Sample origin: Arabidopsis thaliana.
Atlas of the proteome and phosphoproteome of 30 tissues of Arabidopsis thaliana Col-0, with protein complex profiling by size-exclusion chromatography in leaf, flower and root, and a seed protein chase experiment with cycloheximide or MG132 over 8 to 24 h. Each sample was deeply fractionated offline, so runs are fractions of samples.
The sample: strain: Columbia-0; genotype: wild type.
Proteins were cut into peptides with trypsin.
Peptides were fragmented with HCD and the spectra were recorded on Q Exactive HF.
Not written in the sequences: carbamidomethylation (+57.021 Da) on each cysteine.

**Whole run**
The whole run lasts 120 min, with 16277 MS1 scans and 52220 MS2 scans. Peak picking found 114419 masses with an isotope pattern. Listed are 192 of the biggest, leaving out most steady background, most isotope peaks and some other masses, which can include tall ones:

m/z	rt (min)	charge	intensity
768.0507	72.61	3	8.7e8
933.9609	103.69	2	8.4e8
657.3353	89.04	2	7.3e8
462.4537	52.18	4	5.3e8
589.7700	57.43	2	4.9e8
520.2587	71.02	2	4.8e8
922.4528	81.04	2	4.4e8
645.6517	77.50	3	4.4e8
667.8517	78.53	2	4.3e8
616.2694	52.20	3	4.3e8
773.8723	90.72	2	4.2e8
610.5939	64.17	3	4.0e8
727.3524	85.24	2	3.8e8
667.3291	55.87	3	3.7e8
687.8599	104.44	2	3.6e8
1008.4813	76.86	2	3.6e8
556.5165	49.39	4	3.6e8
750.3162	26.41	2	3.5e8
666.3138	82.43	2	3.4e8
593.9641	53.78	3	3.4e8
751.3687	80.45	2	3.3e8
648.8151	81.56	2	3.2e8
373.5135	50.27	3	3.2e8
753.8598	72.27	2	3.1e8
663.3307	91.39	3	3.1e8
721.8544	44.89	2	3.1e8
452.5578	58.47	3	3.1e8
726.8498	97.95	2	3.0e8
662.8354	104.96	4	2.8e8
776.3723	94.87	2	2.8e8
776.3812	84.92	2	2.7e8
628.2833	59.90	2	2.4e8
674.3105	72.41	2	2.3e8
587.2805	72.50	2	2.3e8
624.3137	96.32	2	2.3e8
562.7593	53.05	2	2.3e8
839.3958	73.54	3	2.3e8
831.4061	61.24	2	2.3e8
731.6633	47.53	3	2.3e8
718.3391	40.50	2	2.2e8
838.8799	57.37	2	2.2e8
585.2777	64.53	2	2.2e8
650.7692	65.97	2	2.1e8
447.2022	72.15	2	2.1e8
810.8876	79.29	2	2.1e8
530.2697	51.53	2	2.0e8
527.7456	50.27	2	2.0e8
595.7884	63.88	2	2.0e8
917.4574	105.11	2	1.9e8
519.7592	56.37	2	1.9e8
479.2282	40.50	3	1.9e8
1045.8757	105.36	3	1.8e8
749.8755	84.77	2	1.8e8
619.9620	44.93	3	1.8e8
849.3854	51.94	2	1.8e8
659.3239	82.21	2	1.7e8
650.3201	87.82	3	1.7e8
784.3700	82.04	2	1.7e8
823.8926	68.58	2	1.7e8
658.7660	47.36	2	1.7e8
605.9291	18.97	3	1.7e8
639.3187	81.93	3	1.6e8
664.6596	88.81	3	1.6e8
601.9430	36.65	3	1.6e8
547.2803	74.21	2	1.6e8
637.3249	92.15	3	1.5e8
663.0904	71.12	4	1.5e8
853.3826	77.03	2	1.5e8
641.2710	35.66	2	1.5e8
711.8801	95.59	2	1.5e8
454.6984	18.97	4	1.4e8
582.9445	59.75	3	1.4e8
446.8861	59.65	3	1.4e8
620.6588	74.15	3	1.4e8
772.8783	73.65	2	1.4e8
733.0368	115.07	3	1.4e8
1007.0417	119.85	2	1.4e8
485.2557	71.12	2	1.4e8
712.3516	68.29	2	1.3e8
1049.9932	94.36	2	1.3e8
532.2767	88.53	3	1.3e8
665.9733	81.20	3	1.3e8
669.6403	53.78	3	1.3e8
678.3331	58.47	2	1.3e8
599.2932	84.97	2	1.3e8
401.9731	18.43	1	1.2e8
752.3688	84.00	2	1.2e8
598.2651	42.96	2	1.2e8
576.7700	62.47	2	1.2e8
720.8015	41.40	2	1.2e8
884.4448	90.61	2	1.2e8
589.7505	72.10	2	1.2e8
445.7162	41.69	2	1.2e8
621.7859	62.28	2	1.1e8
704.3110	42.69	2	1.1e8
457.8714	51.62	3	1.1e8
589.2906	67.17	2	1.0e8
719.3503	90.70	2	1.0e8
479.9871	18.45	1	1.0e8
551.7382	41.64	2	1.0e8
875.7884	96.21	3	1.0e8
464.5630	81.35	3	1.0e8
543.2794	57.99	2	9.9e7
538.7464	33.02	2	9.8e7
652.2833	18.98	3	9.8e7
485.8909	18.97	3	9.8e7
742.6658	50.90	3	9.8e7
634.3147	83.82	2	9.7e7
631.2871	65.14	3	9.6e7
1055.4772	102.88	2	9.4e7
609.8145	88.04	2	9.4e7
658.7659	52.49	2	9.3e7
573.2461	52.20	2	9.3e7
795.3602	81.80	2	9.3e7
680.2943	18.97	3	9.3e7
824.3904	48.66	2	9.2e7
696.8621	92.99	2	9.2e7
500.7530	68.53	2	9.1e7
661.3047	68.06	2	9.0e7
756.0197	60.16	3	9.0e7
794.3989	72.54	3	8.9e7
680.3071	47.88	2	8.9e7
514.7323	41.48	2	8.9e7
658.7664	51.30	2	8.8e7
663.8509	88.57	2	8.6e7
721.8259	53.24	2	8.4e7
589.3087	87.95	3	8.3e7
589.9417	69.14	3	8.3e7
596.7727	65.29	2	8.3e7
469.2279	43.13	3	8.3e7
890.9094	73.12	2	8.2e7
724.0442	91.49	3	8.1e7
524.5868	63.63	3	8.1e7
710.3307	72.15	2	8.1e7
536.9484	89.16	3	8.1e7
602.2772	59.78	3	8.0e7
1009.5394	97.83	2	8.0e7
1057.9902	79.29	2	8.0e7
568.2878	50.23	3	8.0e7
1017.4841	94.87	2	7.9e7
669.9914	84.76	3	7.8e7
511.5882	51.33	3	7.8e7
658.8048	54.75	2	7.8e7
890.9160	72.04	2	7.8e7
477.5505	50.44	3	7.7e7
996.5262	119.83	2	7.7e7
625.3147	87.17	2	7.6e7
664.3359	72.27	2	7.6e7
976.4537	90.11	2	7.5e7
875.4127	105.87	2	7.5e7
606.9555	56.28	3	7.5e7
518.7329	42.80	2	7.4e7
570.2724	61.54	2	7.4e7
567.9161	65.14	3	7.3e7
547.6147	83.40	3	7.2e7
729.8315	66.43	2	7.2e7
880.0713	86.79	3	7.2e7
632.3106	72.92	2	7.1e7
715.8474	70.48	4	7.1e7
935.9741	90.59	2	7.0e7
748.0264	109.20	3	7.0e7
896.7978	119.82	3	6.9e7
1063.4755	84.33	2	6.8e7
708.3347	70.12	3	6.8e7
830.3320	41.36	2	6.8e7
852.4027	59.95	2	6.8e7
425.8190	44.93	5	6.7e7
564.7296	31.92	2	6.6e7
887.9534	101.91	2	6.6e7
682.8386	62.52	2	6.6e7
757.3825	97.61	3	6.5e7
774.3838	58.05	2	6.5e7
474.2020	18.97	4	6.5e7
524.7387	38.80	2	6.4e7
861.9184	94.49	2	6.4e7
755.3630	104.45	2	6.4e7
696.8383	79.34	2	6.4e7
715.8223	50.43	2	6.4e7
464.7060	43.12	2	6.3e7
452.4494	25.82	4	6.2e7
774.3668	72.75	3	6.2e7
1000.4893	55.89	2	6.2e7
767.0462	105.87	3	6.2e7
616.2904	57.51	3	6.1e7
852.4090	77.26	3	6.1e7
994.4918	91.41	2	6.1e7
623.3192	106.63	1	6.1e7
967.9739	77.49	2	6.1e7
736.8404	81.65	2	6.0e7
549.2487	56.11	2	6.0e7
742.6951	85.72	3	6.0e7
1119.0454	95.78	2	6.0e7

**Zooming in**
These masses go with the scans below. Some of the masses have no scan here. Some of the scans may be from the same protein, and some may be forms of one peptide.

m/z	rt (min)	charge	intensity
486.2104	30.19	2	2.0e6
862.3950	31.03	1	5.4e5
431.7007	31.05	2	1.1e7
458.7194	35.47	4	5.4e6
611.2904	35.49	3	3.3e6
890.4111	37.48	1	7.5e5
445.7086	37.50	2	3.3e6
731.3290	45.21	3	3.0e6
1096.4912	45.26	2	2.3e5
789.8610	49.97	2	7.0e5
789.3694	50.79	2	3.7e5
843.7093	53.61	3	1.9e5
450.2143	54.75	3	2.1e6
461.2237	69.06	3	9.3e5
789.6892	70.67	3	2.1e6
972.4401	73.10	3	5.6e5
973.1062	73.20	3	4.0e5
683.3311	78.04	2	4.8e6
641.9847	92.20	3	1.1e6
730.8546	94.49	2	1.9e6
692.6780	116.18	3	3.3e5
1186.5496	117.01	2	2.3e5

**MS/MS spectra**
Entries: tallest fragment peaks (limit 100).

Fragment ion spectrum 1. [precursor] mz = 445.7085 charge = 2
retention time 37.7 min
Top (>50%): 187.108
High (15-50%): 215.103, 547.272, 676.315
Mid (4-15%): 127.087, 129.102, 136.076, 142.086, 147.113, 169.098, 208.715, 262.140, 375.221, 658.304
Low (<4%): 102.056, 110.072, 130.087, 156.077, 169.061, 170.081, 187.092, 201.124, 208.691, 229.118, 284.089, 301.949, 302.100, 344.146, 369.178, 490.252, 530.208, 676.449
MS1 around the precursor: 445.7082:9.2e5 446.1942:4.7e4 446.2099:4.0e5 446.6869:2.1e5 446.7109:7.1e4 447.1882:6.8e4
Fragment annotation: {"147.113": "y1", "262.140": "y2", "375.221": "y3", "490.252": "y4", "547.272": "y5", "676.315": "y6", "215.103": "b2", "344.146": "b3", "129.102": "y1-18", "130.087": "y1-17", "658.304": "y6-18", "187.108": "a2", "201.124": "int(VE-28)", "229.118": "int(VE)", "284.089": "int(EGD-18)", "302.100": "int(EGD)", "102.056": "imm E"}
Top candidate: DVEGDLDK
Estimated confidence: near certain

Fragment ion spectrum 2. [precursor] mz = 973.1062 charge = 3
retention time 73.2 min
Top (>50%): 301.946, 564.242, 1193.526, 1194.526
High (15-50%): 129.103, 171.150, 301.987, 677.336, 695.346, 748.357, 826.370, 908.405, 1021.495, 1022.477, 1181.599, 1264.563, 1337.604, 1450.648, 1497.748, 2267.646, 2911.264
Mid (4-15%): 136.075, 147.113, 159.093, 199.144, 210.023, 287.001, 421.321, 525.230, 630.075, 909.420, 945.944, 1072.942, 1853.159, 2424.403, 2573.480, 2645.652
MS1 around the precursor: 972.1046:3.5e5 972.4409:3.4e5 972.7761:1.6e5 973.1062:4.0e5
Fragment annotation: {"147.113": "y1", "564.242": "y4", "677.336": "y5", "748.357": "y6", "908.405": "y7", "1021.495": "y8", "1193.526": "y10", "1264.563": "y11", "1450.648": "y13", "826.370": "b15^2+", "129.103": "y1-18", "136.075": "imm Y", "1194.526": "y10 13C"}
Top candidate: EVHYGSYATTEQVN[Deamidated]AAGDLCAICQEK with an M+2 precursor
Estimated confidence: likely
Other possibilities: EVHYGSYATTEQVNAAGDLCAICQEK with an M+3 precursor (long shot); EVHYGSYATTEQ[Deamidated]VNAAGDLCAICQEK with an M+2 precursor (long shot)
A deamidated peptide is hard to tell from a heavier isotope of the unmodified one.

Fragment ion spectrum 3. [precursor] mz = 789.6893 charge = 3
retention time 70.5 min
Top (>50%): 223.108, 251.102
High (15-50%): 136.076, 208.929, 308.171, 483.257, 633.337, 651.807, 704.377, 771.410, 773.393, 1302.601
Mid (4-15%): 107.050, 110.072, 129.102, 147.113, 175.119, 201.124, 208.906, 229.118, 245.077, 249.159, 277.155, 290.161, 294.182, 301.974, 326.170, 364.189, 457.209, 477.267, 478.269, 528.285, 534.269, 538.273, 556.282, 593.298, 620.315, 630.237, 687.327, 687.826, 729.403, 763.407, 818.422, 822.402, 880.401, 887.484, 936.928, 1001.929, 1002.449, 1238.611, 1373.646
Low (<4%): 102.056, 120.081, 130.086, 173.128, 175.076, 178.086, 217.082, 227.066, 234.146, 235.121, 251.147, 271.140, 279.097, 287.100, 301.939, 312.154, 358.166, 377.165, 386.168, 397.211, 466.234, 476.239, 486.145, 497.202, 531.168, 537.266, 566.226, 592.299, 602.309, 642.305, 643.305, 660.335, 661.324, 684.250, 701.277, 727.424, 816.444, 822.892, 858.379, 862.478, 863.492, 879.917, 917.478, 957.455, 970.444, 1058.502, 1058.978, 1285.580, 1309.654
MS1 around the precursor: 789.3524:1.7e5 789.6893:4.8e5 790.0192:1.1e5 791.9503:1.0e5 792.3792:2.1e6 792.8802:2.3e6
Fragment annotation: {"147.113": "y1", "294.182": "y2", "528.285": "y4", "727.424": "y6", "957.455": "y8", "1058.502": "y9", "1302.601": "y11", "651.807": "y11^2+", "1373.646": "y12", "687.327": "y12^2+", "822.402": "y15^2+", "879.917": "y16^2+", "1001.929": "y18^2+", "251.102": "b2", "364.189": "b3", "129.102": "y1-18", "130.086": "y1-17", "277.155": "y2-17", "1238.611": "y11-64", "1285.580": "y11-17", "223.108": "a2", "271.140": "int(GNV)", "287.100": "int(DGN)", "386.168": "int(DGNV)", "102.056": "imm E", "120.081": "imm F", "136.076": "imm Y", "687.826": "y12^2+ 13C"}
Top candidate: SYIDEDGNVAPM[Oxidation]TDDKASFFK with an M+1 precursor
Estimated confidence: likely
Other possibilities: SYIDEDGN[Deamidated]VAPM[Oxidation]TDDKASFFK (long shot)
A deamidated peptide is hard to tell from a heavier isotope of the unmodified one.

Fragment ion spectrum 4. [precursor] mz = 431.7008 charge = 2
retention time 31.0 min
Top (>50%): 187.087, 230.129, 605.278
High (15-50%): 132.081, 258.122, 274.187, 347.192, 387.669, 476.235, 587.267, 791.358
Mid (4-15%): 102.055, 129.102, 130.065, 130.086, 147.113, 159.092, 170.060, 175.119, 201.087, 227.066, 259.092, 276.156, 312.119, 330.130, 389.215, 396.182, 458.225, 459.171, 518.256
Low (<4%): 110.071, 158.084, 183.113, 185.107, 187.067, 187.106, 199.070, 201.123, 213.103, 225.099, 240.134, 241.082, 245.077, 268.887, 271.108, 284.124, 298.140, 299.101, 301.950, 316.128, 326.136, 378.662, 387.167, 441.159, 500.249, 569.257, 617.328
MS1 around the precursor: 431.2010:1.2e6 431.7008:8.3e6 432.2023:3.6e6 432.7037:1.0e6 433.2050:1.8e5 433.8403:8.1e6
Fragment annotation: {"147.113": "y1", "276.156": "y2", "347.192": "y3", "476.235": "y4", "605.278": "y5", "791.358": "y6", "396.182": "y6^2+", "258.122": "b2", "387.167": "b3", "129.102": "y1-18", "130.086": "y1-17", "458.225": "y4-18", "587.267": "y5-18", "387.669": "y6-17^2+", "230.129": "a2", "201.087": "int(EA)", "241.082": "int(EE-18)", "259.092": "int(EE)", "312.119": "int(EEA-18)", "316.128": "int(WE)", "330.130": "int(EEA)", "459.171": "int(EEAE)", "102.055": "imm E", "159.092": "imm W"}
Top candidate: AWEEAEK
Estimated confidence: near certain

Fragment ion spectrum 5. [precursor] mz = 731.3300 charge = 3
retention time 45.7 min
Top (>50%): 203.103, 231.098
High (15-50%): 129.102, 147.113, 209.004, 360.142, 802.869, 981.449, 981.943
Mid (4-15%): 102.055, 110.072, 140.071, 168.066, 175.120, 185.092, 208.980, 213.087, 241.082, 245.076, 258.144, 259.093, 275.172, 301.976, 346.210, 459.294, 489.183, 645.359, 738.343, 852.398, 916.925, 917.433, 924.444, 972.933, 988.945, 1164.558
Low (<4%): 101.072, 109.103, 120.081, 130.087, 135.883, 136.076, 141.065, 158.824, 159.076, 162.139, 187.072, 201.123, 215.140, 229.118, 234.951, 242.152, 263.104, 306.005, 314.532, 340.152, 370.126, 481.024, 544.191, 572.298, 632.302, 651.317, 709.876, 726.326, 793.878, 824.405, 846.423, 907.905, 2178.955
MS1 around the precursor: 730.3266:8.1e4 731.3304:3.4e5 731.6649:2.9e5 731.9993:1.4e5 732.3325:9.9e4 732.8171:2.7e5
Fragment annotation: {"147.113": "y1", "275.172": "y2", "346.210": "y3", "459.294": "y4", "645.359": "y6", "846.423": "y8", "1164.558": "y11", "651.317": "y12^2+", "738.343": "y14^2+", "802.869": "y15^2+", "852.398": "y16^2+", "916.925": "y17^2+", "981.449": "y18^2+", "231.098": "b2", "360.142": "b3", "489.183": "b4", "129.102": "y1-18", "130.087": "y1-17", "258.144": "y2-17", "972.933": "y18-17^2+", "213.087": "b2-18", "203.103": "a2", "159.076": "int(GE-28)", "187.072": "int(GE)", "201.123": "int(EV-28)", "229.118": "int(EV)", "241.082": "int(EE-18)", "259.093": "int(EE)", "101.072": "imm Q", "102.055": "imm E", "110.072": "imm H", "120.081": "imm F", "917.433": "y17^2+ 13C", "981.943": "y18^2+ 13C"}
Top candidate: TEEEVESSHGFNNSGELAQK
Estimated confidence: near certain

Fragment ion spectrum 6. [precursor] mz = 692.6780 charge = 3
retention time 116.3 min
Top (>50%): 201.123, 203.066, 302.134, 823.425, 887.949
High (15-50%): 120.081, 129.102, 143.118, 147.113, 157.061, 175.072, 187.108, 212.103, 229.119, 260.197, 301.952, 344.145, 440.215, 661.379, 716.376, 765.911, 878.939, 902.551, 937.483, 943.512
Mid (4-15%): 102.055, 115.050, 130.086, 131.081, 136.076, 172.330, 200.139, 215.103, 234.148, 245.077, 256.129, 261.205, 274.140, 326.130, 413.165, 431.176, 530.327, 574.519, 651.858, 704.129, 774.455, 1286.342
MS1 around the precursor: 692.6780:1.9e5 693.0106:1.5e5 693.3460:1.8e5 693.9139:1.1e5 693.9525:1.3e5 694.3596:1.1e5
Fragment annotation: {"147.113": "y1", "260.197": "y2", "530.327": "y5", "774.455": "y7", "902.551": "y8", "651.858": "y12^2+", "716.376": "y13^2+", "765.911": "y14^2+", "823.425": "y15^2+", "887.949": "y16^2+", "937.483": "y17^2+", "203.066": "b2", "302.134": "b3", "431.176": "b4", "129.102": "y1-18", "130.086": "y1-17", "878.939": "y16-18^2+", "413.165": "b4-18", "175.072": "a2", "274.140": "a3", "187.108": "int(DV-28)", "201.123": "int(VE-28)", "215.103": "int(DV)", "229.119": "int(VE)", "245.077": "int(ED)", "344.145": "int(DVE)", "102.055": "imm E"}
Top candidate: SDVEDVEGDLDKLMNGVIK
Estimated confidence: near certain

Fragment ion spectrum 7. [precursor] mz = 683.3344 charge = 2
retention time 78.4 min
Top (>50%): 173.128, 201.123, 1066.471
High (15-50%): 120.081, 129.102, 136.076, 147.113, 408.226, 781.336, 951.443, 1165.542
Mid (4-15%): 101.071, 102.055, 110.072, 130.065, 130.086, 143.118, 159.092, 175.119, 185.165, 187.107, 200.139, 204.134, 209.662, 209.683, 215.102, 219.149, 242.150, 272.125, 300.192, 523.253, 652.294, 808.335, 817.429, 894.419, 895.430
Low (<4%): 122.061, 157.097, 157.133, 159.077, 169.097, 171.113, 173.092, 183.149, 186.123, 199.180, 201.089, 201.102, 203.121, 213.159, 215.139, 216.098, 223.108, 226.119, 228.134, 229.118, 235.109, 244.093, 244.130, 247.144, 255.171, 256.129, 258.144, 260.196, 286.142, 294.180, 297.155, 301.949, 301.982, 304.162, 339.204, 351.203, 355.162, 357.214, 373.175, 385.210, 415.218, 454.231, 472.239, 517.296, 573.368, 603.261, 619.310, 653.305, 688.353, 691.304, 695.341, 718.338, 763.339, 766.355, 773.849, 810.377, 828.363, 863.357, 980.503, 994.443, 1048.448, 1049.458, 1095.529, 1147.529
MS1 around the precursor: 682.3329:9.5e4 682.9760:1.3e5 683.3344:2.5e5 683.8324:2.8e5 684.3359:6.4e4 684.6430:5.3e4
Fragment annotation: {"147.113": "y1", "204.134": "y2", "351.203": "y3", "408.226": "y4", "523.253": "y5", "652.294": "y6", "781.336": "y7", "894.419": "y8", "951.443": "y9", "1066.471": "y10", "1165.542": "y11", "201.123": "b2", "300.192": "b3", "415.218": "b4", "472.239": "b5", "129.102": "y1-18", "130.086": "y1-17", "186.123": "y2-18", "187.107": "y2-17", "1048.448": "y10-18", "1147.529": "y11-18", "454.231": "b5-18", "173.128": "a2", "143.118": "int(GI-28)", "171.113": "int(GI)", "185.165": "int(LV-28)", "213.159": "int(LV)", "215.102": "int(VD)", "272.125": "int(VDG)", "286.142": "int(DGI)", "385.210": "int(LVDG)", "102.055": "imm E", "120.081": "imm F", "895.430": "y8 13C", "1049.458": "y10-18 13C"}
Top candidate: SLVDGIEEDGFGK
Estimated confidence: very likely

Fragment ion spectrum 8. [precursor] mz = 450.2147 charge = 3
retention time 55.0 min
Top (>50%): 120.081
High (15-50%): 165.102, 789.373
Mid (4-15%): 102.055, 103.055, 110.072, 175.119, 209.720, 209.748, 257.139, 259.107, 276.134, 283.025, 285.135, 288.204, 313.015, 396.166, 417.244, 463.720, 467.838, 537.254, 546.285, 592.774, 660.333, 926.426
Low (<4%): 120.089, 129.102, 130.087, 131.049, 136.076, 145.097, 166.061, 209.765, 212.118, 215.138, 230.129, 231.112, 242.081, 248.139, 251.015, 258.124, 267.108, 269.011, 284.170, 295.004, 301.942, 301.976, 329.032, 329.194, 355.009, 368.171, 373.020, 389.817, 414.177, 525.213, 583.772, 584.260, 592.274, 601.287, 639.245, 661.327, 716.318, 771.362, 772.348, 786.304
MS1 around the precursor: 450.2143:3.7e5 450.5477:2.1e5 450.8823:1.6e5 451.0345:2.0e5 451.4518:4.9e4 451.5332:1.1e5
Fragment annotation: {"175.119": "y1", "288.204": "y2", "417.244": "y3", "546.285": "y4", "660.333": "y5", "789.373": "y6", "926.426": "y7", "463.720": "y7^2+", "537.254": "y8^2+", "601.287": "y9^2+", "276.134": "b2", "771.362": "y6-18", "772.348": "y6-17", "592.274": "y9-18^2+", "592.774": "y9-17^2+", "258.124": "b2-18", "259.107": "b2-17", "248.139": "a2", "257.139": "int(FH-28)", "267.108": "int(HE)", "285.135": "int(FH)", "396.166": "int(FHE-18)", "414.177": "int(FHE)", "102.055": "imm E", "110.072": "imm H", "120.081": "imm F"}
Top candidate: FQFHENEELR
Estimated confidence: near certain

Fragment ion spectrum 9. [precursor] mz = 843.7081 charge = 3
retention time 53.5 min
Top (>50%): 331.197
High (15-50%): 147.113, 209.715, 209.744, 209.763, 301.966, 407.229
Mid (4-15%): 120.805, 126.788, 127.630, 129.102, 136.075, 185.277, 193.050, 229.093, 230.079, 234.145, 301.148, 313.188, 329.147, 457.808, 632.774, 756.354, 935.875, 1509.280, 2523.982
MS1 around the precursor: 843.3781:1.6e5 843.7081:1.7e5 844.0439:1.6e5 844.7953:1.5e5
Fragment annotation: {"147.113": "y1", "234.145": "y2", "331.197": "y3", "230.079": "b3", "329.147": "b4", "129.102": "y1-18", "313.188": "y3-18", "301.148": "a4", "136.075": "imm Y"}
Top candidate: GGDVESGKSEHADSDSDTFYIPSK with an M+1 precursor
Estimated confidence: toss-up

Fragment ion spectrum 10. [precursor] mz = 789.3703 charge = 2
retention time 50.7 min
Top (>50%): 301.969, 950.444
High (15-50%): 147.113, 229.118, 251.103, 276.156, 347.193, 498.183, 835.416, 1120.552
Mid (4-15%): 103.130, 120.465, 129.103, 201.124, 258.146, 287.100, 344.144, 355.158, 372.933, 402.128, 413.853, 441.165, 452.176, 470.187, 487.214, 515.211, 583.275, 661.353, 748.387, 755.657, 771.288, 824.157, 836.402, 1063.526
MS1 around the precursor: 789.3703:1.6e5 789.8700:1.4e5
Fragment annotation: {"147.113": "y1", "276.156": "y2", "347.193": "y3", "661.353": "y6", "748.387": "y7", "835.416": "y8", "950.444": "y9", "1063.526": "y10", "1120.552": "y11", "229.118": "b2", "344.144": "b3", "515.211": "b5", "129.103": "y1-18", "258.146": "y2-18", "441.165": "b4-17", "498.183": "b5-17", "201.124": "a2", "487.214": "a5", "287.100": "int(DNG)", "402.128": "int(DDNG)"}
Top candidate: LDDNGLDSSNSLAEK
Estimated confidence: near certain

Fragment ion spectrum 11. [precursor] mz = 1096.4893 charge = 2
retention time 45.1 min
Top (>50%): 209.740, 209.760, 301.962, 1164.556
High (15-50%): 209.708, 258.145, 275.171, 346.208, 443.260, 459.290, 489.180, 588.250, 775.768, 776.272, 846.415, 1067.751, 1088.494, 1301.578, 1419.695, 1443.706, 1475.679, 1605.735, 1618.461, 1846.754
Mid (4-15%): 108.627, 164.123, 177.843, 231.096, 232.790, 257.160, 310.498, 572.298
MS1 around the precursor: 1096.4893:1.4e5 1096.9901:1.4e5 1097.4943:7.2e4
Same neutral mass as scan 5, at another charge. Recurring here: that scan's b2, b4, y2, y3, y4, y8 and y11.
Fragment annotation: {"275.171": "y2", "346.208": "y3", "459.290": "y4", "846.415": "y8", "1164.556": "y11", "1475.679": "y14", "231.096": "b2", "489.180": "b4", "588.250": "b5", "1846.754": "b17", "257.160": "y2-18", "258.145": "y2-17"}
Top candidate: TEEEVESSHGFNNSGELAQK
Estimated confidence: very likely

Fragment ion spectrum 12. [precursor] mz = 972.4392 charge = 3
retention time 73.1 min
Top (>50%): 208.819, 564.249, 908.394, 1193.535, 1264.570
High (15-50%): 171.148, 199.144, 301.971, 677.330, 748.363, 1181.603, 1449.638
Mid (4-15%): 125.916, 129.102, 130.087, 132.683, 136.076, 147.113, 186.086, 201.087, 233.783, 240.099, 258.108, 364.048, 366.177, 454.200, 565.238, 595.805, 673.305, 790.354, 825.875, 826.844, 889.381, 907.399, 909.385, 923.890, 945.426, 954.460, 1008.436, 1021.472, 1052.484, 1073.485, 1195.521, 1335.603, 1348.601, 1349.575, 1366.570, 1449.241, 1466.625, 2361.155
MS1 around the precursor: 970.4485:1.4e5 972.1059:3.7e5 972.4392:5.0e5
Fragment annotation: {"147.113": "y1", "564.249": "y4", "677.330": "y5", "748.363": "y6", "908.394": "y7", "1021.472": "y8", "1193.535": "y10", "1264.570": "y11", "1335.603": "y12", "1449.638": "y13", "366.177": "b3", "673.305": "b6", "907.399": "b8", "454.200": "b8^2+", "1008.436": "b9", "1366.570": "b12", "790.354": "b14^2+", "825.875": "b15^2+", "129.102": "y1-18", "130.087": "y1-17", "945.426": "y17-17^2+", "889.381": "b8-18", "1348.601": "b12-18", "1349.575": "b12-17", "186.086": "int(NA)", "240.099": "int(EQ-18)", "258.108": "int(EQ)", "136.076": "imm Y"}
Top candidate: EVHYGSYATTEQVNAAGDLCAICQEK with an M+1 precursor
Estimated confidence: near certain

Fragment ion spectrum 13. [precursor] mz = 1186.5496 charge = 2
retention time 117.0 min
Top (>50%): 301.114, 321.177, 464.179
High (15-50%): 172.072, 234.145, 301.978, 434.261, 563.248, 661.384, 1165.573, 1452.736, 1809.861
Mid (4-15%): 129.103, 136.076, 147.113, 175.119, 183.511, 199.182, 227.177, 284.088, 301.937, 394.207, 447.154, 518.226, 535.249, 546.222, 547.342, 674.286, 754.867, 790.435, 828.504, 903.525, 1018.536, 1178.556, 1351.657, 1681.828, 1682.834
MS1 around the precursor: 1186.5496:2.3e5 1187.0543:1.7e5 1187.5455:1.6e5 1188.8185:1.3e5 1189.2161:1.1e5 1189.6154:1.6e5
Fragment annotation: {"147.113": "y1", "234.145": "y2", "321.177": "y3", "434.261": "y4", "547.342": "y5", "661.384": "y6", "790.435": "y7", "903.525": "y8", "1018.536": "y9", "1165.573": "y10", "1351.657": "y11", "1681.828": "y14", "1809.861": "y16", "172.072": "b2", "301.114": "b3", "464.179": "b4", "563.248": "b5", "129.103": "y1-18", "284.088": "b3-17", "447.154": "b4-17", "546.222": "b5-17", "674.286": "b7-17", "535.249": "a5", "199.182": "int(LI-28)", "227.177": "int(LI)", "136.076": "imm Y", "1682.834": "y14 13C"}
Top candidate: NGEYVGATQTWM[Oxidation]DLENLISSK
Estimated confidence: very likely

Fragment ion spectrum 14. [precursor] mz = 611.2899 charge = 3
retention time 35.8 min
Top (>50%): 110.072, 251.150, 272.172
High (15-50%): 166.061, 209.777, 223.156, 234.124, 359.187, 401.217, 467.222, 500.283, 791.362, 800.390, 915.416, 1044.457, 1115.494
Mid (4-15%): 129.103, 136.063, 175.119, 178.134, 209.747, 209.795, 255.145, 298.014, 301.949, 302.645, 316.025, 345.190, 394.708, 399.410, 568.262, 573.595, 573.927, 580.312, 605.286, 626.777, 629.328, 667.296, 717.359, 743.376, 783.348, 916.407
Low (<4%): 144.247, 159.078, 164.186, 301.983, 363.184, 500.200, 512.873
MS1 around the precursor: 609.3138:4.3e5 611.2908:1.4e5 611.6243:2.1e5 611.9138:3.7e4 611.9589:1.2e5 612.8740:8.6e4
Fragment annotation: {"175.119": "y1", "272.172": "y2", "401.217": "y3", "500.283": "y4", "629.328": "y5", "743.376": "y6", "800.390": "y7", "915.416": "y8", "1044.457": "y9", "1115.494": "y10", "626.777": "y11^2+", "791.362": "y14^2+", "573.595": "y15^3+", "251.150": "b2", "467.222": "b4", "580.312": "b5", "717.359": "b6", "359.187": "b6^2+", "394.708": "b7^2+", "255.145": "y2-17", "363.184": "y6-18^2+", "223.156": "a2", "605.286": "precursor-18^3+", "110.072": "imm H", "573.927": "y15^3+ 13C"}
Top candidate: LHSELHAEDGNEVEPR
Estimated confidence: near certain

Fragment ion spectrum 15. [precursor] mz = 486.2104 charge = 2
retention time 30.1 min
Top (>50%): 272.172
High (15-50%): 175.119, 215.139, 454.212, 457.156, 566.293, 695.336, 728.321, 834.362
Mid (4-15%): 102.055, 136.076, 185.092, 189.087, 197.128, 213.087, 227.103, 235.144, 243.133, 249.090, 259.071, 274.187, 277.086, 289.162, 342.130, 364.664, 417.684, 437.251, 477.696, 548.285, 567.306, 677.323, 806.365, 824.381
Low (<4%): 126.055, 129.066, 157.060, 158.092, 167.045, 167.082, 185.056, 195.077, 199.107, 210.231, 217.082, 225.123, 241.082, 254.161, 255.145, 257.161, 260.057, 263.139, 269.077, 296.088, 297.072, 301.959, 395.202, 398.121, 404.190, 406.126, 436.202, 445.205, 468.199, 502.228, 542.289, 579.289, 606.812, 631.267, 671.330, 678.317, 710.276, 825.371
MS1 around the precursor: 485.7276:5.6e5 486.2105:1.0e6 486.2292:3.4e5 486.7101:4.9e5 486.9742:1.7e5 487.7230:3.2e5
Fragment annotation: {"175.119": "y1", "274.187": "y2", "437.251": "y3", "566.293": "y4", "695.336": "y5", "824.381": "y6", "277.086": "b2", "406.126": "b3", "158.092": "y1-17", "257.161": "y2-17", "548.285": "y4-18", "677.323": "y5-18", "806.365": "y6-18", "213.087": "b2-64", "259.071": "b2-18", "342.130": "b3-64", "249.090": "a2", "454.212": "precursor-64^2+", "477.696": "precursor-17^2+", "102.055": "imm E", "136.076": "imm Y"}
Top candidate: M[Oxidation]EEEYVR
Estimated confidence: near certain

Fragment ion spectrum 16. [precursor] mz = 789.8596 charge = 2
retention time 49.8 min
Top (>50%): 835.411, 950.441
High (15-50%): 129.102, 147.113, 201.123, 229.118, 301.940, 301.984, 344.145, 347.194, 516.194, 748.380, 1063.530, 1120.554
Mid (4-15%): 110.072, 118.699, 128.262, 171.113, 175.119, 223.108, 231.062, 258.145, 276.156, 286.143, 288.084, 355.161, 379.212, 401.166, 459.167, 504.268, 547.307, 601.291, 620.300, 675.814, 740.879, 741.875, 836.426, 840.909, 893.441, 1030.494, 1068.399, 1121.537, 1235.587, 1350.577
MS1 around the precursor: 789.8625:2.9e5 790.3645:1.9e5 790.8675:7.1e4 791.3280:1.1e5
Compared with scan 10, the neutral mass is about 0.98 Da heavier. Shared peaks include scan 10's y1, y2, y3, y7, y8, y9, y10 and y11. Moved by the same mass: scan 10's b5 to 516.194.
Fragment annotation: {"147.113": "y1", "276.156": "y2", "347.194": "y3", "547.307": "y5", "748.380": "y7", "835.411": "y8", "950.441": "y9", "1063.530": "y10", "1120.554": "y11", "1235.587": "y12", "1350.577": "y13", "675.814": "y13^2+", "229.118": "b2", "344.145": "b3", "459.167": "b4", "516.194": "b5", "129.102": "y1-18", "258.145": "y2-18", "201.123": "a2", "171.113": "int(GL)", "231.062": "int(DD)", "288.084": "int(DN[Deamidated]G)", "401.166": "int(DN[Deamidated]GL)"}
Top candidate: LDDN[Deamidated]GLDSSNSLAEK
Estimated confidence: near certain

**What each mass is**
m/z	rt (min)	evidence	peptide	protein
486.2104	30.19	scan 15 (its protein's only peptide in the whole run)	M[Oxidation]EEEYVR	At1g35180 (Q6IDJ6) (rests on one peptide)
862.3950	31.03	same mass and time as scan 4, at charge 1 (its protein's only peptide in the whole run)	AWEEAEK	hypothetical protein (A0A7G2E6Q3) (rests on one peptide)
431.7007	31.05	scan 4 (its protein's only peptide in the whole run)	AWEEAEK	hypothetical protein (A0A7G2E6Q3) (rests on one peptide)
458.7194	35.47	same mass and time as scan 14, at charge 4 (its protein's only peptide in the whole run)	LHSELHAEDGNEVEPR	BTR1 (rests on one peptide)
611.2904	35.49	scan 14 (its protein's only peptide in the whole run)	LHSELHAEDGNEVEPR	BTR1 (rests on one peptide)
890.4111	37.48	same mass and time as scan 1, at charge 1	DVEGDLDK	SCPL51
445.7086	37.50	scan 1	DVEGDLDK	SCPL51
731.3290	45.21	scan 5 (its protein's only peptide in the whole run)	TEEEVESSHGFNNSGELAQK	NAC019 (rests on one peptide)
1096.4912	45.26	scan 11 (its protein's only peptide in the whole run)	TEEEVESSHGFNNSGELAQK	NAC019 (rests on one peptide)
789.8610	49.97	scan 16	LDDN[Deamidated]GLDSSNSLAEK	SCPL51
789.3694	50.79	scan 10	LDDNGLDSSNSLAEK	SCPL51
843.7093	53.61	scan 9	GGDVESGKSEHADSDSDTFYIPSK with an M+1 precursor (uncertain)	ACA8, if the peptide is right
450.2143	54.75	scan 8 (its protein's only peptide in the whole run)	FQFHENEELR	IMPA9 (rests on one peptide)
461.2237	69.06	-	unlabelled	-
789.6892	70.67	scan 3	SYIDEDGNVAPM[Oxidation]TDDKASFFK with an M+1 precursor (uncertain)	ACA8
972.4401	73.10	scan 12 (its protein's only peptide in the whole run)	EVHYGSYATTEQVNAAGDLCAICQEK with an M+1 precursor	RING/U-box superfamily protein (Q8L610) (rests on one peptide)
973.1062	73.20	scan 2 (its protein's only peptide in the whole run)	EVHYGSYATTEQVN[Deamidated]AAGDLCAICQEK with an M+2 precursor (uncertain)	RING/U-box superfamily protein (Q8L610) (rests on one peptide)
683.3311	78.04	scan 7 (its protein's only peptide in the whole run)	SLVDGIEEDGFGK	RAN1 (rests on one peptide)
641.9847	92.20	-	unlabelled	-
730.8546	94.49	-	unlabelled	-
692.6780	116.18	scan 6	SDVEDVEGDLDKLMNGVIK	SCPL51
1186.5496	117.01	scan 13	NGEYVGATQTWM[Oxidation]DLENLISSK	SCPL51

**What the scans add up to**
- Scans 1, 6, 10, 13 and 16: 4 peptides of Serine carboxypeptidase-like 51 (SCPL51, Q67Y83). These scans cover residues 221-235, 242-262 and 308-326 of its 461 residues.